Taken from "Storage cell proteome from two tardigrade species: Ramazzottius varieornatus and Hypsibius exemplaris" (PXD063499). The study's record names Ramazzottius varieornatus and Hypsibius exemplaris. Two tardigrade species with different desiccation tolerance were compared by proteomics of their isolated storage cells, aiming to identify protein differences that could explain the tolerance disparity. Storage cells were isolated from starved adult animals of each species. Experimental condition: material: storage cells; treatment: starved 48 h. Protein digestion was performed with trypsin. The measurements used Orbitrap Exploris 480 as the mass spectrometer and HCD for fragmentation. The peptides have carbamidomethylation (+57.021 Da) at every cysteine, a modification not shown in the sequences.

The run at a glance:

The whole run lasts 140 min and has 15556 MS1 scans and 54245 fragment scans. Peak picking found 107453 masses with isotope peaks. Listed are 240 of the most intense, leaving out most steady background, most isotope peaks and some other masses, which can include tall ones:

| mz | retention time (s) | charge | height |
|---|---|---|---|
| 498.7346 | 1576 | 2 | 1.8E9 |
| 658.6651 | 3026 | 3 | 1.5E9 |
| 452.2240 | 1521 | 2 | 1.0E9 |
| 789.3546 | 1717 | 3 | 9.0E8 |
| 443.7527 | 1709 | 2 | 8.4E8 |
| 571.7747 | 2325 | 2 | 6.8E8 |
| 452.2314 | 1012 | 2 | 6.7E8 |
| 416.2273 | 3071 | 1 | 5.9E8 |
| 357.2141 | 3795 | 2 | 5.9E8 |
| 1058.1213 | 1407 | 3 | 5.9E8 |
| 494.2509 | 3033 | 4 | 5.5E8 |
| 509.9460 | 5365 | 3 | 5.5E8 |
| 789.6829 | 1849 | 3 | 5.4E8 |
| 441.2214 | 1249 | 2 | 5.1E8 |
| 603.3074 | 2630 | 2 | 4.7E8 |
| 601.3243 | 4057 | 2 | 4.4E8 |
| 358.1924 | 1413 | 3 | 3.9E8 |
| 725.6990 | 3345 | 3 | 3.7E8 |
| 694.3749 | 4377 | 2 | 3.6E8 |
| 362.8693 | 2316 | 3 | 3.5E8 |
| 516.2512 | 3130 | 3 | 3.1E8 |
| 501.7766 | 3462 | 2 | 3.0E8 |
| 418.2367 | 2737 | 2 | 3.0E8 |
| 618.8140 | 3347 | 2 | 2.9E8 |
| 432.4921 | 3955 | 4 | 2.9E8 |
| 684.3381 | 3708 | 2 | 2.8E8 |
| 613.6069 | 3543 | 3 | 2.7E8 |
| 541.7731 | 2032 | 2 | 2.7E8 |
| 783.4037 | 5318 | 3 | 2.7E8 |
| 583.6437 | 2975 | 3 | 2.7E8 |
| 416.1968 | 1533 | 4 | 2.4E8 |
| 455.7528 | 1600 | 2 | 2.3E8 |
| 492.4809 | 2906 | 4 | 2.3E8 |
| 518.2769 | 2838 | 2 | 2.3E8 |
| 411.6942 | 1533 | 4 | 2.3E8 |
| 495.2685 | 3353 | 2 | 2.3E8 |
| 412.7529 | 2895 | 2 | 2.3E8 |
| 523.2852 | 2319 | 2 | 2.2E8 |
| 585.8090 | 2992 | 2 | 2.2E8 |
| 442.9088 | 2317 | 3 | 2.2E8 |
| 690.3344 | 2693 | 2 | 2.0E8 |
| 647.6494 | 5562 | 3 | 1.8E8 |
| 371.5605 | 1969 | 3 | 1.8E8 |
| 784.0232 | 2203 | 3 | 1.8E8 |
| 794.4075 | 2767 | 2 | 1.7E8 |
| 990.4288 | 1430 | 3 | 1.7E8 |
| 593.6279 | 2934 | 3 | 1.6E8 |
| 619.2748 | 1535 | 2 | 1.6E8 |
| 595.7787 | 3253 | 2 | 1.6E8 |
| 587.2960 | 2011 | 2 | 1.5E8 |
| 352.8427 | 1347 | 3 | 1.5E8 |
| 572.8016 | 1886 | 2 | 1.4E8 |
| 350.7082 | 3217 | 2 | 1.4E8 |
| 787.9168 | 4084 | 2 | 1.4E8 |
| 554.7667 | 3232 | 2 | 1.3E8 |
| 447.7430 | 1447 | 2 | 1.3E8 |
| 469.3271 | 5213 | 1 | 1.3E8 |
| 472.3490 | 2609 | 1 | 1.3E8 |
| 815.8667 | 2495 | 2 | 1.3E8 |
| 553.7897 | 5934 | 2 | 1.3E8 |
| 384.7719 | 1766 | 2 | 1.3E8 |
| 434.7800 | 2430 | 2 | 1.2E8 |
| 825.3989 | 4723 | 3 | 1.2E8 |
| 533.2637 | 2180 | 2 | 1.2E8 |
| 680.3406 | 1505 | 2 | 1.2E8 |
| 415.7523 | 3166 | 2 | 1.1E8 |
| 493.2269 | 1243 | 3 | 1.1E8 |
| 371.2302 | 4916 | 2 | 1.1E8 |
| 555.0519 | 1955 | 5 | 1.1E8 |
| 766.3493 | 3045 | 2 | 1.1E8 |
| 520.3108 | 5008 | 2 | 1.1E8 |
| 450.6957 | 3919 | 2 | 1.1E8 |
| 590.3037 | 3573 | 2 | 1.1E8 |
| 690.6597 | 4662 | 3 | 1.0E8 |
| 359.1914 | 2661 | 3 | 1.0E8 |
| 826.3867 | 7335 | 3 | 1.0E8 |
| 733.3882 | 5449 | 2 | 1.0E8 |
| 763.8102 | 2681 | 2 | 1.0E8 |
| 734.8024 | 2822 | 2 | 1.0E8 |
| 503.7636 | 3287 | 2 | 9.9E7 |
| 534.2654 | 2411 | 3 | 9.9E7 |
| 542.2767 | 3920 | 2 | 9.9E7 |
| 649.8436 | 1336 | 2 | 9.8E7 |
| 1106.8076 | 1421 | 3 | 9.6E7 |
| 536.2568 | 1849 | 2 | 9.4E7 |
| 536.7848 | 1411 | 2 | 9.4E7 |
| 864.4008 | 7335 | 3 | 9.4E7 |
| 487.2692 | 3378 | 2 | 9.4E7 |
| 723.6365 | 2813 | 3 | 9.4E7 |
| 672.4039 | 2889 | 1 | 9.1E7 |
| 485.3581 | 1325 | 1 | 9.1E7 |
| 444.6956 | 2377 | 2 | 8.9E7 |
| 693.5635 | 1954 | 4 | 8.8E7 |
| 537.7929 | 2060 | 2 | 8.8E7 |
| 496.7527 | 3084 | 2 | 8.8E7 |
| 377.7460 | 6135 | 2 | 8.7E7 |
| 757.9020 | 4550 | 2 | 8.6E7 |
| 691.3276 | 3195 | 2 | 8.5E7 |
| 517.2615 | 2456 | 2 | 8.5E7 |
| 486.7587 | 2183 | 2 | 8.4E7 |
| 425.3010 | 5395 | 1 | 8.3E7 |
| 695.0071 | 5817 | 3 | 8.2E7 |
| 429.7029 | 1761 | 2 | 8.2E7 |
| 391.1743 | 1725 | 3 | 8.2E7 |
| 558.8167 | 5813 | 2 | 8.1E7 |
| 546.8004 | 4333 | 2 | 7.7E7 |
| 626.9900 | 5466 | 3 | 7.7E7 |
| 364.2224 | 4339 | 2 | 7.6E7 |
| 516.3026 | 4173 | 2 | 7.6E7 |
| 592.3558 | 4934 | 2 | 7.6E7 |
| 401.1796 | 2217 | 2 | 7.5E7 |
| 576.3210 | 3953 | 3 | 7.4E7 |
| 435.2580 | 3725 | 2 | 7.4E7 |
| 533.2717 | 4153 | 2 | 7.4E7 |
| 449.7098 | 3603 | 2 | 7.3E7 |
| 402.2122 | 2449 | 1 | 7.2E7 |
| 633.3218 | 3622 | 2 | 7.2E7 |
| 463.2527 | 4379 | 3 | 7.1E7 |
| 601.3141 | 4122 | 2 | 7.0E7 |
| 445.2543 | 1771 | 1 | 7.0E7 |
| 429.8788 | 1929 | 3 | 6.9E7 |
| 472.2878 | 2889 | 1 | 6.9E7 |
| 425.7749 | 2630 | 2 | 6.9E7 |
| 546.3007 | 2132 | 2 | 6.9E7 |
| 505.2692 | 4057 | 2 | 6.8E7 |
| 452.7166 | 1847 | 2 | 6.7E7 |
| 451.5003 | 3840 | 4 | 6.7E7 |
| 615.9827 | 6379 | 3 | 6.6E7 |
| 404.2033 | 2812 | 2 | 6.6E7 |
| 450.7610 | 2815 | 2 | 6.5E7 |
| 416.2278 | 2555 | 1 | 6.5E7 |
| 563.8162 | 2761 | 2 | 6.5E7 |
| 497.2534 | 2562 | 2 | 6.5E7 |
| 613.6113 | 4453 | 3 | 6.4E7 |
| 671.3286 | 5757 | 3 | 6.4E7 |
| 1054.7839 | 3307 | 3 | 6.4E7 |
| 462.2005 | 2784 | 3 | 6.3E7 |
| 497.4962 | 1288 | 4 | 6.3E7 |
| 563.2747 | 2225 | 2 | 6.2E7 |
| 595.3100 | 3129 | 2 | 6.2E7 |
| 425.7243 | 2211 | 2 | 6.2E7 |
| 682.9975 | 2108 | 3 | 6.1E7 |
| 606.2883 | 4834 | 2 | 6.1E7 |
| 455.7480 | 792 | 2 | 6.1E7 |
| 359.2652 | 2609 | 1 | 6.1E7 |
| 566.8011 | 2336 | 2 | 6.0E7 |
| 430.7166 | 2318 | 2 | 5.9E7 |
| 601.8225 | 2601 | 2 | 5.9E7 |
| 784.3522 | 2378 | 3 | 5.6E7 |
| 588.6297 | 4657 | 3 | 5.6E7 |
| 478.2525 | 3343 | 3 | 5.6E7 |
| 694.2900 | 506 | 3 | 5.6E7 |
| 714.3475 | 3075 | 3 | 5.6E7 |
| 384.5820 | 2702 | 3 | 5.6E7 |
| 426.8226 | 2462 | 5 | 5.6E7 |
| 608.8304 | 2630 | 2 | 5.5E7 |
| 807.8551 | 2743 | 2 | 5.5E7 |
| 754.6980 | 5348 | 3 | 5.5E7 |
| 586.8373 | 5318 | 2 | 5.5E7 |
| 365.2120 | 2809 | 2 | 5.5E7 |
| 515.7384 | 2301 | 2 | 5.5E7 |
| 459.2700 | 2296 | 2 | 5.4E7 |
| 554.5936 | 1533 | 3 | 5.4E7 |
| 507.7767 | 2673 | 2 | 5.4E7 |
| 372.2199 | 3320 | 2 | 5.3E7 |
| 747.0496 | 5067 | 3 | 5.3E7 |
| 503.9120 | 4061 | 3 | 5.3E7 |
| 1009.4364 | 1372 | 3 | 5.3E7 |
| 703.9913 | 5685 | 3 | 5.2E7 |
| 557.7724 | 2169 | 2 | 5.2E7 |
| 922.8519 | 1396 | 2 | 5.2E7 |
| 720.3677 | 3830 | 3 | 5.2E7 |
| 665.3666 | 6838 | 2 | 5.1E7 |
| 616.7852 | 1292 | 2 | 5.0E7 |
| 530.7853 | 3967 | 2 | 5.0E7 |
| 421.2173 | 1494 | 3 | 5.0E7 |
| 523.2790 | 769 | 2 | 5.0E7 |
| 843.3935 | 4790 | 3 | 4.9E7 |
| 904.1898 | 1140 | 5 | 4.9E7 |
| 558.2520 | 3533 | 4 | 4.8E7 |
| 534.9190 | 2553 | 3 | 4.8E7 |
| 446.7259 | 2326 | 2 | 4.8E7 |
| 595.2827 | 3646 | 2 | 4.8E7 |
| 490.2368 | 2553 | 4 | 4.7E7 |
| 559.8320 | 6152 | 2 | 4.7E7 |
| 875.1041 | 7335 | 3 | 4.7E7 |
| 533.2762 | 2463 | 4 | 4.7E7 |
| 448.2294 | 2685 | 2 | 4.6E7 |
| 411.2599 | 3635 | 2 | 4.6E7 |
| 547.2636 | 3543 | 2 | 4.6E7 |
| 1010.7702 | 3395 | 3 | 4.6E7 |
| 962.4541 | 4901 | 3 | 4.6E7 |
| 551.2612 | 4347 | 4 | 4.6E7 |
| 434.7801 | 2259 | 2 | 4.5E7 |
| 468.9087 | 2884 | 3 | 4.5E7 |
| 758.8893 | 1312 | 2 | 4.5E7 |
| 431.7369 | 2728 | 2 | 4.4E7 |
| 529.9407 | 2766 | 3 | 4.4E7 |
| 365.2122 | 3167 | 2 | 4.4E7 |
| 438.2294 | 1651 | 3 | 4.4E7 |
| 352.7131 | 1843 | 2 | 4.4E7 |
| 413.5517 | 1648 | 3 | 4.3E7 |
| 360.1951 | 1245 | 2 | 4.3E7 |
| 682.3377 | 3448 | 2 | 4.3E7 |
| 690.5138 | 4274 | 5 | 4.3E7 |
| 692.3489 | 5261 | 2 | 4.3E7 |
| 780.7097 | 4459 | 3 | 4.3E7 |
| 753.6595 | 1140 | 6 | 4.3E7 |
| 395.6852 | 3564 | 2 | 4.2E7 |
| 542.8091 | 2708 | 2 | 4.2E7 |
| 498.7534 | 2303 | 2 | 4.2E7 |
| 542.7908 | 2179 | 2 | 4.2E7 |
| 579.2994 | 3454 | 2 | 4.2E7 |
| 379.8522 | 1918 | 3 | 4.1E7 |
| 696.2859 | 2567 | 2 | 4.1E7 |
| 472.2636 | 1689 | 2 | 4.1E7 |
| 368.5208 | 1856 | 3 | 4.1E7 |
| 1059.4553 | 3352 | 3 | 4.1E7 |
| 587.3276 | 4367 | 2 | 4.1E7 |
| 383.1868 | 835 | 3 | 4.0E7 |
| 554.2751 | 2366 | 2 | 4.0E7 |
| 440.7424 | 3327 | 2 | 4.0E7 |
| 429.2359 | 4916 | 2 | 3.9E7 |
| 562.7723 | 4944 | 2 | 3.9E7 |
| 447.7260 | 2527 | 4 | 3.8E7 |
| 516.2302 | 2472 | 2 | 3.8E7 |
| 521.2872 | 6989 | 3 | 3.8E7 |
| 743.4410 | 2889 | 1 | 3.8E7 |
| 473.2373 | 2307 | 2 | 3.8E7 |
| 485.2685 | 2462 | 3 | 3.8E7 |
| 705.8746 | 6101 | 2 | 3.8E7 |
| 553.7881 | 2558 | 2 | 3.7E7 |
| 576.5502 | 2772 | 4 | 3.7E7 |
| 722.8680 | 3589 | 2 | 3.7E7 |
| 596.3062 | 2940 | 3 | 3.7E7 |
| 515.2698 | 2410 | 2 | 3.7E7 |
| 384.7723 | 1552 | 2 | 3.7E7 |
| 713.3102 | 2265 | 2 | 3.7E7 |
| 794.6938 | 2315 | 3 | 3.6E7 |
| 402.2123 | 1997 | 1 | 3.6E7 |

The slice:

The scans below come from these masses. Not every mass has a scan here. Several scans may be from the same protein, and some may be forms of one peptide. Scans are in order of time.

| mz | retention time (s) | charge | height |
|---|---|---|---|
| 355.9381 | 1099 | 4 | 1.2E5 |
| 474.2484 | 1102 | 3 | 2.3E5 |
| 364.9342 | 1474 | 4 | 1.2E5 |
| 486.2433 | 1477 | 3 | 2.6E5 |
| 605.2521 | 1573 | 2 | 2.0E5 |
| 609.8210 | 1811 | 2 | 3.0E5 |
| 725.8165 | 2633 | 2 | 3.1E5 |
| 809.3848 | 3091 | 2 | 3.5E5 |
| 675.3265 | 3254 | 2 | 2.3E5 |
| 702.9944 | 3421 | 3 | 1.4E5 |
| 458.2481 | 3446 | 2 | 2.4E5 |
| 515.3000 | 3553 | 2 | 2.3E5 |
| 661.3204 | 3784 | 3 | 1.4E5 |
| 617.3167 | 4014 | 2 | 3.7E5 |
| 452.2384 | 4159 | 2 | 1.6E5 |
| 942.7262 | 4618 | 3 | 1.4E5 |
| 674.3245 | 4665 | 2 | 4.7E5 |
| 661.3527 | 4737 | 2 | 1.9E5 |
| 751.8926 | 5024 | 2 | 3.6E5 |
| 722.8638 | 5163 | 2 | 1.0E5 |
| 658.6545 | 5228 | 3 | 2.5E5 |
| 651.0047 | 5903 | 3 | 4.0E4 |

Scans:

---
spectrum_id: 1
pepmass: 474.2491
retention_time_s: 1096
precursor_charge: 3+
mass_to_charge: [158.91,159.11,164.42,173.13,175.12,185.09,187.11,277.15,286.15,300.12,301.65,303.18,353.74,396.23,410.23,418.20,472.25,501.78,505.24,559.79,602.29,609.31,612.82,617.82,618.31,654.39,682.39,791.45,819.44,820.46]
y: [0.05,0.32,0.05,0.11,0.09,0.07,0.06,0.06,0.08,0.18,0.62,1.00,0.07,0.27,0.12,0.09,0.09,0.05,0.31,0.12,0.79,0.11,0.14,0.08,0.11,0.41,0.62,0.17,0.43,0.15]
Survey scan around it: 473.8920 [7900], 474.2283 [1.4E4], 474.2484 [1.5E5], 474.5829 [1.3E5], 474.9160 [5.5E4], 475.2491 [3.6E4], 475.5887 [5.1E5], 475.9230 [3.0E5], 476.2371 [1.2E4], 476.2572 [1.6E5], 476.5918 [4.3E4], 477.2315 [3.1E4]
ID: SVERPIHPSDQR
Confidence in the match: 99%
Annotated peaks: 303.18 [y2], 602.29 [y5], 301.65 [y5(2+)], 682.39 [b6], 819.44 [b7], 654.39 [a6], 159.11 [a2], 505.24 [y4], 300.12 [internal-PSD], 791.45 [a7], 559.79 [b10(2+)], 410.23 [b7(2+)], 609.31 [y10-17(2+)], 418.20 [y3], 472.25 [b4], 175.12 [y1], 617.82 [y10(2+)], 286.15 [y2-17], 185.09 [internal-PS], 187.11 [b2]

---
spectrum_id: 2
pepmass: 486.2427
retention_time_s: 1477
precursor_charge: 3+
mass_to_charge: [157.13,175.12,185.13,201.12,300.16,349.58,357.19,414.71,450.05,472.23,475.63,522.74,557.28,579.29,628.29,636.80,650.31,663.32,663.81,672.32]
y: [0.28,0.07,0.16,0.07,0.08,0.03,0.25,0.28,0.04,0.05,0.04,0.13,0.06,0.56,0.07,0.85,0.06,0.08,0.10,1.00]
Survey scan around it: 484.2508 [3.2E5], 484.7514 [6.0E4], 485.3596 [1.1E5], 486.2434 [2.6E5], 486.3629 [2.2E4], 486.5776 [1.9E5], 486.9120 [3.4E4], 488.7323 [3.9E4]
ID: IADLTDDRGHSTR
Confidence in the match: 99%
Annotated peaks: 672.32 [y12(2+)], 636.80 [y11(2+)], 579.29 [y10(2+)], 157.13 [a2], 414.71 [y7(2+)], 357.19 [y6(2+)], 185.13 [b2], 522.74 [y9(2+)], 663.81 [y12-17(2+)], 300.16 [b3], 628.29 [y11-17(2+)], 175.12 [y1], 557.28 [y5]

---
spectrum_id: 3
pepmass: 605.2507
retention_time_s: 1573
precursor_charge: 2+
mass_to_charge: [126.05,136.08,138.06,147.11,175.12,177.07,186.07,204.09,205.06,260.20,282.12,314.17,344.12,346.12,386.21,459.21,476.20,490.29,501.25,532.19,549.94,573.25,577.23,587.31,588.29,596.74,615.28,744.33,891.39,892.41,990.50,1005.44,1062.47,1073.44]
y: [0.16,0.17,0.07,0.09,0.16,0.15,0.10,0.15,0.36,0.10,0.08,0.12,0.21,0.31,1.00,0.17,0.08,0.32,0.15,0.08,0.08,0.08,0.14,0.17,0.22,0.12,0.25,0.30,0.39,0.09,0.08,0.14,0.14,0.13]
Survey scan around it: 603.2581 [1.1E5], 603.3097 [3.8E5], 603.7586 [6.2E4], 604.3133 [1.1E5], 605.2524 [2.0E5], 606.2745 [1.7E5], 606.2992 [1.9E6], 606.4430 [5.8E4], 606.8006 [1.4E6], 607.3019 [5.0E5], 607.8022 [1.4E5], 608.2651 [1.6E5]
ID: M(+15.99)GNFENDPNR
Confidence in the match: 99%
Annotated peaks: 386.21 [y3], 891.39 [y7], 205.06 [b2], 744.33 [y6], 615.28 [y5], 175.12 [y1], 501.25 [y4], 177.07 [a2], 1062.47 [y9], 1005.44 [y8], 596.74 [p-17(2+)], 573.25 [p-64(2+)]

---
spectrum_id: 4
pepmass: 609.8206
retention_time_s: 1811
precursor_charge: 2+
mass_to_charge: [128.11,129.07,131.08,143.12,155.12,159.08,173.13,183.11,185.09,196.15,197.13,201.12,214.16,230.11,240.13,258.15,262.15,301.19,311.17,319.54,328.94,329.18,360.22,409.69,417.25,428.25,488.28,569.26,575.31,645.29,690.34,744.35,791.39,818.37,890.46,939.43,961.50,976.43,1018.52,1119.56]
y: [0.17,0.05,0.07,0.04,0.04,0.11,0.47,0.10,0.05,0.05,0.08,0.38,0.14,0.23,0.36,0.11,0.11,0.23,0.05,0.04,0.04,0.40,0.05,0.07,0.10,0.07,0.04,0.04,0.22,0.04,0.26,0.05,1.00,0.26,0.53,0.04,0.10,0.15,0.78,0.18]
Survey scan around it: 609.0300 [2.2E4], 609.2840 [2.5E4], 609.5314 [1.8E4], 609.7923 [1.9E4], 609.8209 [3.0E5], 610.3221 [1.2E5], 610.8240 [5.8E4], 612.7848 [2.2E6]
ID: VTGAVTDSAGNVK
Confidence in the match: 99%
Annotated peaks: 791.39 [y8], 1018.52 [y11], 890.46 [y9], 173.13 [a2], 329.18 [b4], 201.12 [b2], 240.13 [b3-18], 690.34 [y7], 230.11 [internal-TGA], 301.19 [a4], 575.31 [y6], 1119.56 [y12], 258.15 [b3], 159.08 [internal-TG], 961.50 [y10], 183.11 [b2-18], 417.25 [y4], 428.25 [b5], 131.08 [internal-TG-28], 129.07 [internal-GA], 360.22 [y3], 311.17 [b4-18], 488.28 [y5]

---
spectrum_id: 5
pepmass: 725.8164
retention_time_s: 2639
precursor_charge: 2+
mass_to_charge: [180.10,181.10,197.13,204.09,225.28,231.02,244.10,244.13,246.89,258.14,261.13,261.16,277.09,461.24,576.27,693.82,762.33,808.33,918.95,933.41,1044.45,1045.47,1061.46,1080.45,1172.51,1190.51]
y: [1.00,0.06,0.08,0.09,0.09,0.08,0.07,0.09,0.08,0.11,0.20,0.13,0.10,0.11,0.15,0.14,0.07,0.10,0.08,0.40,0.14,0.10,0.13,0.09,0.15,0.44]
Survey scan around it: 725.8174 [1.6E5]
ID: LM(+15.99)EQGNWDEANK
Confidence in the match: 99%
Annotated peaks: 1190.51 [y10], 933.41 [y8], 261.13 [b2], 1172.51 [y10-18], 576.27 [y5], 1044.45 [y9-17], 693.82 [p-64(2+)], 1061.46 [y9], 261.16 [y2], 461.24 [y4], 277.09 [internal-M(+15.99)E], 244.13 [y2-17], 197.13 [b2-64], 762.33 [y6]

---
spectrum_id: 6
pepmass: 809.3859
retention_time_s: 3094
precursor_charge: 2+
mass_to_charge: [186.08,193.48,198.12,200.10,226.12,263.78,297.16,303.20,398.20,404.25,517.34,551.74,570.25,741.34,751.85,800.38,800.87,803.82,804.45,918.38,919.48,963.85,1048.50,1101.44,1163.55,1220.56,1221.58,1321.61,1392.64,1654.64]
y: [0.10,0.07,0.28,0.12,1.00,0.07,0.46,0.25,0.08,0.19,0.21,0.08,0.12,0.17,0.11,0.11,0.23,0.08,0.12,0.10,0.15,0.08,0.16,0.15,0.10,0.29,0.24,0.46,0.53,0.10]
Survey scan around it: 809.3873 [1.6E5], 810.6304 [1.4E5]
ID: PQATGDEDATDITGVK
Confidence in the match: 99%
Annotated peaks: 226.12 [b2], 1392.64 [y14], 297.16 [b3], 1321.61 [y13], 1220.56 [y12], 198.12 [a2], 303.20 [y3], 800.87 [p-17(2+)], 517.34 [y5], 404.25 [y4], 1048.50 [y10], 1101.44 [b11], 919.48 [y9], 804.45 [y8], 570.25 [b6], 200.10 [internal-QA], 751.85 [y15-18(2+)], 800.38 [p-18(2+)], 1163.55 [y11], 398.20 [b4]

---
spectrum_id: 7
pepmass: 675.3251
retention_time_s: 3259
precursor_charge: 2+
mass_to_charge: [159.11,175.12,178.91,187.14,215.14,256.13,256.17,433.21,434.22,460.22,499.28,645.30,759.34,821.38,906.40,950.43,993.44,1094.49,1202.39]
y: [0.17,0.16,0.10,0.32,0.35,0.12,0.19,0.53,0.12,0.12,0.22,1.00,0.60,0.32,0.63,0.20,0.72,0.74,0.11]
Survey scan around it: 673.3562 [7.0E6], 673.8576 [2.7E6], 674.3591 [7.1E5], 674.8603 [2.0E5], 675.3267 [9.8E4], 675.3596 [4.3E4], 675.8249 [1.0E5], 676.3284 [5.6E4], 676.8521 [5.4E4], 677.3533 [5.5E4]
ID: AAITSFNPDGSNR
Confidence in the match: 99%
Annotated peaks: 645.30 [y6], 1094.49 [y10], 993.44 [y9], 906.40 [y8], 759.34 [y7], 433.21 [y4], 215.14 [internal-IT], 187.14 [internal-IT-28], 256.17 [b3], 175.12 [y1]

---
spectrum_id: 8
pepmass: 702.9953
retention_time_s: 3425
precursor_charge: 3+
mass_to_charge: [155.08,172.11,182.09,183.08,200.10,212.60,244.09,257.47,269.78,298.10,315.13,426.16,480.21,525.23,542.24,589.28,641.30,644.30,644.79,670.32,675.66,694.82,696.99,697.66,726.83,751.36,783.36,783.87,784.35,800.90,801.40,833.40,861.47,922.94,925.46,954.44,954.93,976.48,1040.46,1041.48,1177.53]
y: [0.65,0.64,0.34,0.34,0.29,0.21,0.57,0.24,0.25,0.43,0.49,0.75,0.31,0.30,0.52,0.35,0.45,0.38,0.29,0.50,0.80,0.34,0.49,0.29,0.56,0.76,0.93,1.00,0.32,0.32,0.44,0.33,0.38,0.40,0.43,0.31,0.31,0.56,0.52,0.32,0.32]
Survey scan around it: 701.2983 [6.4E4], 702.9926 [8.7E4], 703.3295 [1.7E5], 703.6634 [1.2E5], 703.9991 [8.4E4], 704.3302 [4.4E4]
ID: QADQVIM(+15.99)QHDGNLVM(+15.99)YGR
Confidence in the match: 90%
Annotated peaks: 783.87 [b14(2+) iso1], 783.36 [b14(2+)], 426.16 [b4-17], 172.11 [a2], 244.09 [internal-DQ], 726.83 [y12(2+)], 976.48 [y9-64], 1040.46 [y9], 542.24 [y4], 315.13 [b3], 696.99 [p-18(3+)], 641.30 [y5], 925.46 [y8], 298.10 [b3-17], 644.30 [y11-18(2+)], 589.28 [y10(2+)], 182.09 [b2-18], 694.82 [y12-64(2+)], 183.08 [b2-17], 784.35 [b7-18], 1177.53 [y10], 954.44 [y16(2+)], 525.23 [b5-17], 200.10 [b2], 644.79 [y11-17(2+)]

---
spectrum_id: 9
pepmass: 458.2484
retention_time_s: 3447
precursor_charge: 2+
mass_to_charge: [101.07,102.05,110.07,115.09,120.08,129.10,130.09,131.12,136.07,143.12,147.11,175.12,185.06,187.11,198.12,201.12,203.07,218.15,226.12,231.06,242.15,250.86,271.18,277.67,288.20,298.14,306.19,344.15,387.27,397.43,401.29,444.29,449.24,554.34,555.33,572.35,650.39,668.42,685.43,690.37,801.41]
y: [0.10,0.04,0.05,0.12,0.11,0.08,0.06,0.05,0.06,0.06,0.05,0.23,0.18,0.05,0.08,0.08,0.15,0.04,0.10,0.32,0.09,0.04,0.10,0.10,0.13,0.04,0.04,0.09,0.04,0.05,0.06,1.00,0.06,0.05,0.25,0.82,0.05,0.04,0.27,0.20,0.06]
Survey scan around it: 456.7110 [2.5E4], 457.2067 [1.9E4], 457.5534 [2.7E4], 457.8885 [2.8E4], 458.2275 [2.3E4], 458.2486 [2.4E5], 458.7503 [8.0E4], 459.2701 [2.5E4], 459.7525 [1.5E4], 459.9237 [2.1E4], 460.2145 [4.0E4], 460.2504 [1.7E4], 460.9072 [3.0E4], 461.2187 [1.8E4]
ID: DDLQGVIR
Confidence in the match: 99%
Annotated peaks: 444.29 [y4], 572.35 [y5], 231.06 [b2], 685.43 [y6], 555.33 [y5-17], 175.12 [y1], 203.07 [a2], 288.20 [y2], 271.18 [y2-17], 101.07 [Imm-Q], 344.15 [b3], 242.15 [internal-LQ], 449.24 [p-18(2+)], 387.27 [y3]

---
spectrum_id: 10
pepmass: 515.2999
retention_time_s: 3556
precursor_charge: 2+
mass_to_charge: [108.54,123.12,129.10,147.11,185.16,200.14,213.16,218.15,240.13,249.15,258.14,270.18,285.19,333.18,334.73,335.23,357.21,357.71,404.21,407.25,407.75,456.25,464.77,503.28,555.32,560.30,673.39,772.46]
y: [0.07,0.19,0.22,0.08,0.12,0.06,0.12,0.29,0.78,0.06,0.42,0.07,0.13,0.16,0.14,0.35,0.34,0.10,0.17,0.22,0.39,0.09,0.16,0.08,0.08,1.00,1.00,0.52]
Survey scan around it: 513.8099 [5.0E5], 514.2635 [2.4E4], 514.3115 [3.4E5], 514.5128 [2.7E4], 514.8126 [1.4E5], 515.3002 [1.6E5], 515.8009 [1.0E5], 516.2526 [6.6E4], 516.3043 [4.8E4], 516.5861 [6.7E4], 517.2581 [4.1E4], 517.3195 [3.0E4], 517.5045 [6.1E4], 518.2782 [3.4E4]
ID: GSIVLGVADAK
Confidence in the match: 99%
Annotated peaks: 673.39 [y7], 560.30 [y6], 240.13 [b3-18], 772.46 [y8], 258.14 [b3], 357.21 [b4], 218.15 [y2], 129.10 [y1-18], 404.21 [y4], 333.18 [y3], 185.16 [internal-IV-28], 213.16 [internal-IV], 503.28 [y5], 147.11 [y1], 270.18 [internal-VLG], 200.14 [y2-18]

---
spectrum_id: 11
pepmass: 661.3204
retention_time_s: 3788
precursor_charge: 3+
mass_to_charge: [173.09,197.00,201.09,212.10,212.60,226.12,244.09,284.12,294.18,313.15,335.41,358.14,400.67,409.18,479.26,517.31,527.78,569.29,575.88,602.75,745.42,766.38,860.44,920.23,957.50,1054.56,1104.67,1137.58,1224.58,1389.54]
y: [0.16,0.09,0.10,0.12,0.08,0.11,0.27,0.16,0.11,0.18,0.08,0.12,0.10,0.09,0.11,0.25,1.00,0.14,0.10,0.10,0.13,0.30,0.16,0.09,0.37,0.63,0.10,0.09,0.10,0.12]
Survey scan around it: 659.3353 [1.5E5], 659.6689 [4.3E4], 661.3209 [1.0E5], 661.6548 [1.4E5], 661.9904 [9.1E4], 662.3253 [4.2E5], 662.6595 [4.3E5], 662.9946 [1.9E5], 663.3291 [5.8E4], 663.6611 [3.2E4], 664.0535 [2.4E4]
ID: EATAENPNTPPDEVAASIR
Confidence in the match: 90%
Annotated peaks: 527.78 [y10(2+)], 1054.56 [y10], 957.50 [y9], 244.09 [internal-EN], 517.31 [y5], 313.15 [internal-PNT], 173.09 [a2], 860.44 [y8], 284.12 [b3-18], 745.42 [y7], 212.10 [internal-NP], 479.26 [y9(2+)], 201.09 [b2]

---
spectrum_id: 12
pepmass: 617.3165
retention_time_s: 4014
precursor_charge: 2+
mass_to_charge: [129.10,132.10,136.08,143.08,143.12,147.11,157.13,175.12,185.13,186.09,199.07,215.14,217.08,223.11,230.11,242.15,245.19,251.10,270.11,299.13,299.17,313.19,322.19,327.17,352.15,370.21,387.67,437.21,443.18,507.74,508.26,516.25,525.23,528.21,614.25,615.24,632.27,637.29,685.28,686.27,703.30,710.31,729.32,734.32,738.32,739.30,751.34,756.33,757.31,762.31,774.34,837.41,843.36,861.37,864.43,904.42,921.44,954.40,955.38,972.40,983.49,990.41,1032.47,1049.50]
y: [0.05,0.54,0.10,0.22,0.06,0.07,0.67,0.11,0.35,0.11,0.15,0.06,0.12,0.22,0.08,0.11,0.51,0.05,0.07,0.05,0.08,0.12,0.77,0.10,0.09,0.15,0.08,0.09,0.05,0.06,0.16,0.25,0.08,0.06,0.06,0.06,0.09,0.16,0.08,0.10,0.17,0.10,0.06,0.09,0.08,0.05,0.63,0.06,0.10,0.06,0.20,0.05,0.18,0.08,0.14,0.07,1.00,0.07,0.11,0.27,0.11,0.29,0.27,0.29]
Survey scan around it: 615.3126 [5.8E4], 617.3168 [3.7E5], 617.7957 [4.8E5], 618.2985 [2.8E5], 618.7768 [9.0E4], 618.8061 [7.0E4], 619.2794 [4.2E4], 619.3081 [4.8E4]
ID: ALQGINEADFR
Confidence in the match: 99%
Annotated peaks: 921.44 [y8], 322.19 [y2], 157.13 [a2], 751.34 [y6], 185.13 [b2], 1049.50 [y9], 1032.47 [y9-17], 516.25 [y9-18(2+)], 508.26 [y4], 637.29 [y5], 370.21 [b4], 864.43 [y7], 313.19 [b3], 242.15 [internal-LQ], 186.09 [internal-QG], 175.12 [y1], 437.21 [y3], 299.17 [internal-LQG], 904.42 [y8-17]

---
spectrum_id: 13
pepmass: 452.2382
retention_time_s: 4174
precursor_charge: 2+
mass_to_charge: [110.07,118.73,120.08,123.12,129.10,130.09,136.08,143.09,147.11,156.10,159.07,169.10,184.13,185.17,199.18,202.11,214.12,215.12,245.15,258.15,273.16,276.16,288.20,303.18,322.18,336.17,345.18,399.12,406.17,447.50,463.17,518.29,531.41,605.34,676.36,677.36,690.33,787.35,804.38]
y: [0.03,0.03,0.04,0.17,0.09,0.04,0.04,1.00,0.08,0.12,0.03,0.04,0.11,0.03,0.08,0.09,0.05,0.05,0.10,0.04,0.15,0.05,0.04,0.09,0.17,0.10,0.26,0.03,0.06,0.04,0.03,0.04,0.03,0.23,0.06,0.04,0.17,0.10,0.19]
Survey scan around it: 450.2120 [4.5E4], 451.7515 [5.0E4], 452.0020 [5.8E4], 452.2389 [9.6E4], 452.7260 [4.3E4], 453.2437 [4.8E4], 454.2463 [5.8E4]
ID: none found

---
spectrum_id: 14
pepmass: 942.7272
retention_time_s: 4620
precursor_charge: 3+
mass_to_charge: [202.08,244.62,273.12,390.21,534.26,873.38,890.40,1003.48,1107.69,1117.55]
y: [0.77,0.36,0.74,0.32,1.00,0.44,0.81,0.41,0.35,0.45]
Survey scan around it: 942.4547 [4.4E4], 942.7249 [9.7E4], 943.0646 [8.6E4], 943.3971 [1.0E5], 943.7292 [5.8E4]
ID: SNAFNDNFDTAYDSM(+15.99)NLNNQGSSQR
Confidence in the match: 90%
Annotated peaks: 534.26 [y5], 890.40 [y8], 202.08 [b2], 273.12 [b3], 1117.55 [y10], 873.38 [y8-17], 1003.48 [y9], 390.21 [y3]

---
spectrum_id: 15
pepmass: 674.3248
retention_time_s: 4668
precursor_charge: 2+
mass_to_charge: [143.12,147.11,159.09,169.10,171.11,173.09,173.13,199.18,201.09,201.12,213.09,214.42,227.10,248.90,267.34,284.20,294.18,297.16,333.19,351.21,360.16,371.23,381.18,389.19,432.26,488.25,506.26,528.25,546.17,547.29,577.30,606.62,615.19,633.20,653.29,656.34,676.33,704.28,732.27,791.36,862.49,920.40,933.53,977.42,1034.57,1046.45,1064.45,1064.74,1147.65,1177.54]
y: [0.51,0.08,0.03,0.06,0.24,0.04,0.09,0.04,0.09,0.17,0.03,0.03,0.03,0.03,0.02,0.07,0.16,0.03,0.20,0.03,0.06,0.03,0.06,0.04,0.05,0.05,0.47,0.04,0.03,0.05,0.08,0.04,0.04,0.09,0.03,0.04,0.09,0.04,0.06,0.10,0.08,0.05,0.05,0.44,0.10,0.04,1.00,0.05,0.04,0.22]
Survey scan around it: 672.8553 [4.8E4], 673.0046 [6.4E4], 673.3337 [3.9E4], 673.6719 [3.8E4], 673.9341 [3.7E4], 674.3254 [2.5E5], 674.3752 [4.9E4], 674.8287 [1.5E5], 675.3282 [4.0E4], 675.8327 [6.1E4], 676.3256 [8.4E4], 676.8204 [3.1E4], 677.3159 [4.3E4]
ID: unknown

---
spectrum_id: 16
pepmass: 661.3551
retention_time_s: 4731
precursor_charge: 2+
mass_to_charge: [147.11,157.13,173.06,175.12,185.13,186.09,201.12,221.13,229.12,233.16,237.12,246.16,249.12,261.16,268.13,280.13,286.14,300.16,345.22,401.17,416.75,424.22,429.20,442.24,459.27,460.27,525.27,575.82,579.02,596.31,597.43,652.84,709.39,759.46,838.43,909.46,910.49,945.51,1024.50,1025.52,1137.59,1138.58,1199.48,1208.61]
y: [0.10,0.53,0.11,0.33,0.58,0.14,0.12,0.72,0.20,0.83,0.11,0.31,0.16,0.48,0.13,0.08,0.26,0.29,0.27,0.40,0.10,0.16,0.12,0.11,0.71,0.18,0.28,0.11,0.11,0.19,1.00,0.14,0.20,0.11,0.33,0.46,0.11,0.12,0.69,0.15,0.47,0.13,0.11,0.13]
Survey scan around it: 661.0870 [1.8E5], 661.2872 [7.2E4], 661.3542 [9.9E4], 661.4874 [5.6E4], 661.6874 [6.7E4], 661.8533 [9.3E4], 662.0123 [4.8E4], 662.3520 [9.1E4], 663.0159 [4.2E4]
ID: LALDAELATYNK
Confidence in the match: 99%
Annotated peaks: 1024.50 [y9], 185.13 [b2], 157.13 [a2], 261.16 [y2], 1137.59 [y10], 909.46 [y8], 838.43 [y7], 300.16 [internal-ALD], 525.27 [y4], 709.39 [y6], 596.31 [y5], 424.22 [y3], 652.84 [p-17(2+)], 1208.61 [y11], 429.20 [internal-LDAE], 147.11 [y1]

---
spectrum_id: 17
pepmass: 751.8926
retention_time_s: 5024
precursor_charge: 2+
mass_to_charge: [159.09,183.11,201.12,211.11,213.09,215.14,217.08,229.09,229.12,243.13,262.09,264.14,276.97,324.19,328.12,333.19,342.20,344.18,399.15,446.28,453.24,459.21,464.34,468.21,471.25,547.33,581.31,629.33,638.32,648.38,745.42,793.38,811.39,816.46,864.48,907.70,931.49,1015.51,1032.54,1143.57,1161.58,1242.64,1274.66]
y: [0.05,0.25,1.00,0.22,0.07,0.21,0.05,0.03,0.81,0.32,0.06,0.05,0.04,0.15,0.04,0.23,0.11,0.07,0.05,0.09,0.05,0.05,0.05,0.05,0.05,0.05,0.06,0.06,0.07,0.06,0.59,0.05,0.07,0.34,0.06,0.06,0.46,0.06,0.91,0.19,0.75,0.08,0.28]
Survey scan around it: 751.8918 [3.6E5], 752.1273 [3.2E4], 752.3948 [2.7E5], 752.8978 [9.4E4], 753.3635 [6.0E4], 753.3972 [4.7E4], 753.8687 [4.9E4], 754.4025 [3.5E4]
ID: EVIETDAPTTLWK
Confidence in the match: 99%
Annotated peaks: 201.12 [a2], 1032.54 [y9], 229.12 [b2], 1161.58 [y10], 745.42 [y6], 931.49 [y8], 816.46 [y7], 243.13 [internal-IE], 1274.66 [y11], 333.19 [y2], 211.11 [b2-18], 215.14 [internal-TL], 1143.57 [y10-18], 324.19 [b3-18], 342.20 [b3], 446.28 [y3], 344.18 [internal-IET], 1015.51 [y9-17], 648.38 [y5], 459.21 [internal-IETD], 547.33 [y4], 471.25 [b4], 453.24 [b4-18], 159.09 [Imm-W], 217.08 [internal-TD]

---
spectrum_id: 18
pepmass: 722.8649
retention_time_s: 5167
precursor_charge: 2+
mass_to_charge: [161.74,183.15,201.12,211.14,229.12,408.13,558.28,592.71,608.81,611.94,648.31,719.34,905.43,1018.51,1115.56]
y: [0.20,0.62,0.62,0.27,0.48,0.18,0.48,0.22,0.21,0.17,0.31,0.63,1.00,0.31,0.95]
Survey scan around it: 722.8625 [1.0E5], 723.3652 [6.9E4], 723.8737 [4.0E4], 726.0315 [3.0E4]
ID: DLTPLWASNTNGR
Confidence in the match: 98%
Annotated peaks: 1115.56 [y10], 719.34 [y7], 201.12 [a2], 183.15 [internal-PL-28], 229.12 [b2], 558.28 [y10(2+)], 1018.51 [y9], 648.31 [y6], 211.14 [internal-PL], 608.81 [y11(2+)]

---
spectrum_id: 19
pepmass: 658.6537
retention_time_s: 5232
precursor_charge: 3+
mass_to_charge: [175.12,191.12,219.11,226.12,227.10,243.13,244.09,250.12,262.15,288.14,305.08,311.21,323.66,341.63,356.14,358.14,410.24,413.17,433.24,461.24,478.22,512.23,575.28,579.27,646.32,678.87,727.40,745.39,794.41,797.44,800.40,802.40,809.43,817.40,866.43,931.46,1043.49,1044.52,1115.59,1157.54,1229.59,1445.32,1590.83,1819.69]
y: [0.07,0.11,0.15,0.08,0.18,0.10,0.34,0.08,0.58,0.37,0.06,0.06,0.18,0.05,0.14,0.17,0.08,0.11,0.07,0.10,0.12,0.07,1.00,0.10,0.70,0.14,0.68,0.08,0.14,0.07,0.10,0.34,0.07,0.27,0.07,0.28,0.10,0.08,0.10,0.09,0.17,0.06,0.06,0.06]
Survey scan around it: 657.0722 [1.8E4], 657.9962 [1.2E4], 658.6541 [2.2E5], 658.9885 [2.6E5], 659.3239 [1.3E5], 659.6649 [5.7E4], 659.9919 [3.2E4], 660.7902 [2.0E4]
ID: FALELNEPEEGVAPTDSR
Confidence in the match: 99%
Annotated peaks: 575.28 [y5], 646.32 [y6], 262.15 [y2], 288.14 [y5(2+)], 802.40 [y8], 244.09 [internal-NE], 931.46 [y9], 227.10 [internal-EP], 323.66 [y6(2+)], 219.11 [b2], 356.14 [internal-EPE], 478.22 [y4], 191.12 [a2], 413.17 [internal-PEEG], 579.27 [y11(2+)], 1043.49 [b9], 243.13 [internal-LE], 461.24 [b4], 1157.54 [y11], 745.39 [y7], 512.23 [internal-PEEGV], 433.24 [a4], 175.12 [y1]

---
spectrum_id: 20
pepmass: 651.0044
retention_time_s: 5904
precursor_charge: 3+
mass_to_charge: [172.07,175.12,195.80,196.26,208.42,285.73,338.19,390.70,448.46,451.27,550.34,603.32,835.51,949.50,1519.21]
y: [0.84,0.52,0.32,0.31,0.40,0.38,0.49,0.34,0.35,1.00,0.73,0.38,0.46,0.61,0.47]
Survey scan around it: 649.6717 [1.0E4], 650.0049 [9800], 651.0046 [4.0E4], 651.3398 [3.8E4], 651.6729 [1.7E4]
ID: GNIDLIM(+15.99)QTDGNLVLYR
Confidence in the match: 90%
Annotated peaks: 451.27 [y3], 172.07 [b2], 550.34 [y4], 949.50 [y8], 175.12 [y1], 338.19 [y2]

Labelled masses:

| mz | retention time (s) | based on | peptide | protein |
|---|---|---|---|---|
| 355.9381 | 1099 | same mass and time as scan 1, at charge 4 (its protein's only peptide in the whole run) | SVERPIHPSDQR | Secreted protein (A0A1D1VU78) (rests on one peptide) |
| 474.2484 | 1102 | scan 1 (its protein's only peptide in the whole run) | SVERPIHPSDQR | Secreted protein (A0A1D1VU78) (rests on one peptide) |
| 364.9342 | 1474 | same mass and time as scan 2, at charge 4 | IADLTDDRGHSTR | Pyrroloquinoline quinone-dependent pyranose dehydrogenase beta-propeller domain-containing protein (A0A1D1VZL1) |
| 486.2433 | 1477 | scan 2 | IADLTDDRGHSTR | Pyrroloquinoline quinone-dependent pyranose dehydrogenase beta-propeller domain-containing protein (A0A1D1VZL1) |
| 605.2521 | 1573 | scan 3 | M(+15.99)GNFENDPNR | WAP domain-containing protein (A0A1D1V309) |
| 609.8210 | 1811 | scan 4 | VTGAVTDSAGNVK | PH domain-containing protein (A0A1D1VQV5) |
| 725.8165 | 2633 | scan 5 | LM(+15.99)EQGNWDEANK | PH domain-containing protein (A0A1D1VQV5) |
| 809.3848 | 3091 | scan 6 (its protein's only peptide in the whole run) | PQATGDEDATDITGVK | UNC93-like protein MFSD11 (A0A1D1V875) (rests on one peptide) |
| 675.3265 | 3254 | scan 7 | AAITSFNPDGSNR | Pyrroloquinoline quinone-dependent pyranose dehydrogenase beta-propeller domain-containing protein (A0A1D1VZL1) |
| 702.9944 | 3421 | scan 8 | QADQVIM(+15.99)QHDGNLVM(+15.99)YGR | Bulb-type lectin domain-containing protein (A0A1D1UDX9) |
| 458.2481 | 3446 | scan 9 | DDLQGVIR | PH domain-containing protein (A0A1D1VQV5) |
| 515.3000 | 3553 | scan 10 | GSIVLGVADAK | Nucleolar protein 56 (A0A1D1UJ42) |
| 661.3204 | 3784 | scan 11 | EATAENPNTPPDEVAASIR | PH domain-containing protein (A0A1D1VQV5) |
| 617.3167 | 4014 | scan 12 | ALQGINEADFR | PH domain-containing protein (A0A1D1VQV5) |
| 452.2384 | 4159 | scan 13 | unknown | - |
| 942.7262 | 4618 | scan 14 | SNAFNDNFDTAYDSM(+15.99)NLNNQGSSQR | WAP domain-containing protein (A0A1D1V309) |
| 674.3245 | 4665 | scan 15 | unknown | - |
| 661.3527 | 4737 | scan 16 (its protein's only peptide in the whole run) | LALDAELATYNK | Cytotardin (A0A125S9M6) (rests on one peptide) |
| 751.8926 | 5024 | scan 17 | EVIETDAPTTLWK | PH domain-containing protein (A0A1D1VQV5) |
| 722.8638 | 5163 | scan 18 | DLTPLWASNTNGR | Bulb-type lectin domain-containing protein (A0A1D1UDX9) |
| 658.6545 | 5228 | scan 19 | FALELNEPEEGVAPTDSR | PH domain-containing protein (A0A1D1VQV5) |
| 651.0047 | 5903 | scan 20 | GNIDLIM(+15.99)QTDGNLVLYR | Bulb-type lectin domain-containing protein (A0A1D1UDX9) |

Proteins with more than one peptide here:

- Scans 2 and 7: 2 peptides of Pyrroloquinoline quinone-dependent pyranose dehydrogenase beta-propeller domain-containing protein (RvY_16740-1, A0A1D1VZL1). These scans cover residues 171-183 and 213-225 of its 417 residues.
- Scans 3 and 14: 2 peptides of WAP domain-containing protein (RvY_06142-1, A0A1D1V309). These scans cover residues 63-87 and 110-119 of its 1133 residues.
- Scans 4, 5, 9, 11, 12, 17 and 19: 7 peptides of PH domain-containing protein (RvY_14300, A0A1D1VQV5). These scans cover residues 164-171, 399-409, 647-659, 684-696, 713-730, 737-748 and 765-783 of its 827 residues.
- Scans 8, 18 and 20: 3 peptides of Bulb-type lectin domain-containing protein (RvY_00770-1, A0A1D1UDX9). These scans cover residues 43-73 and 142-158 of its 239 residues.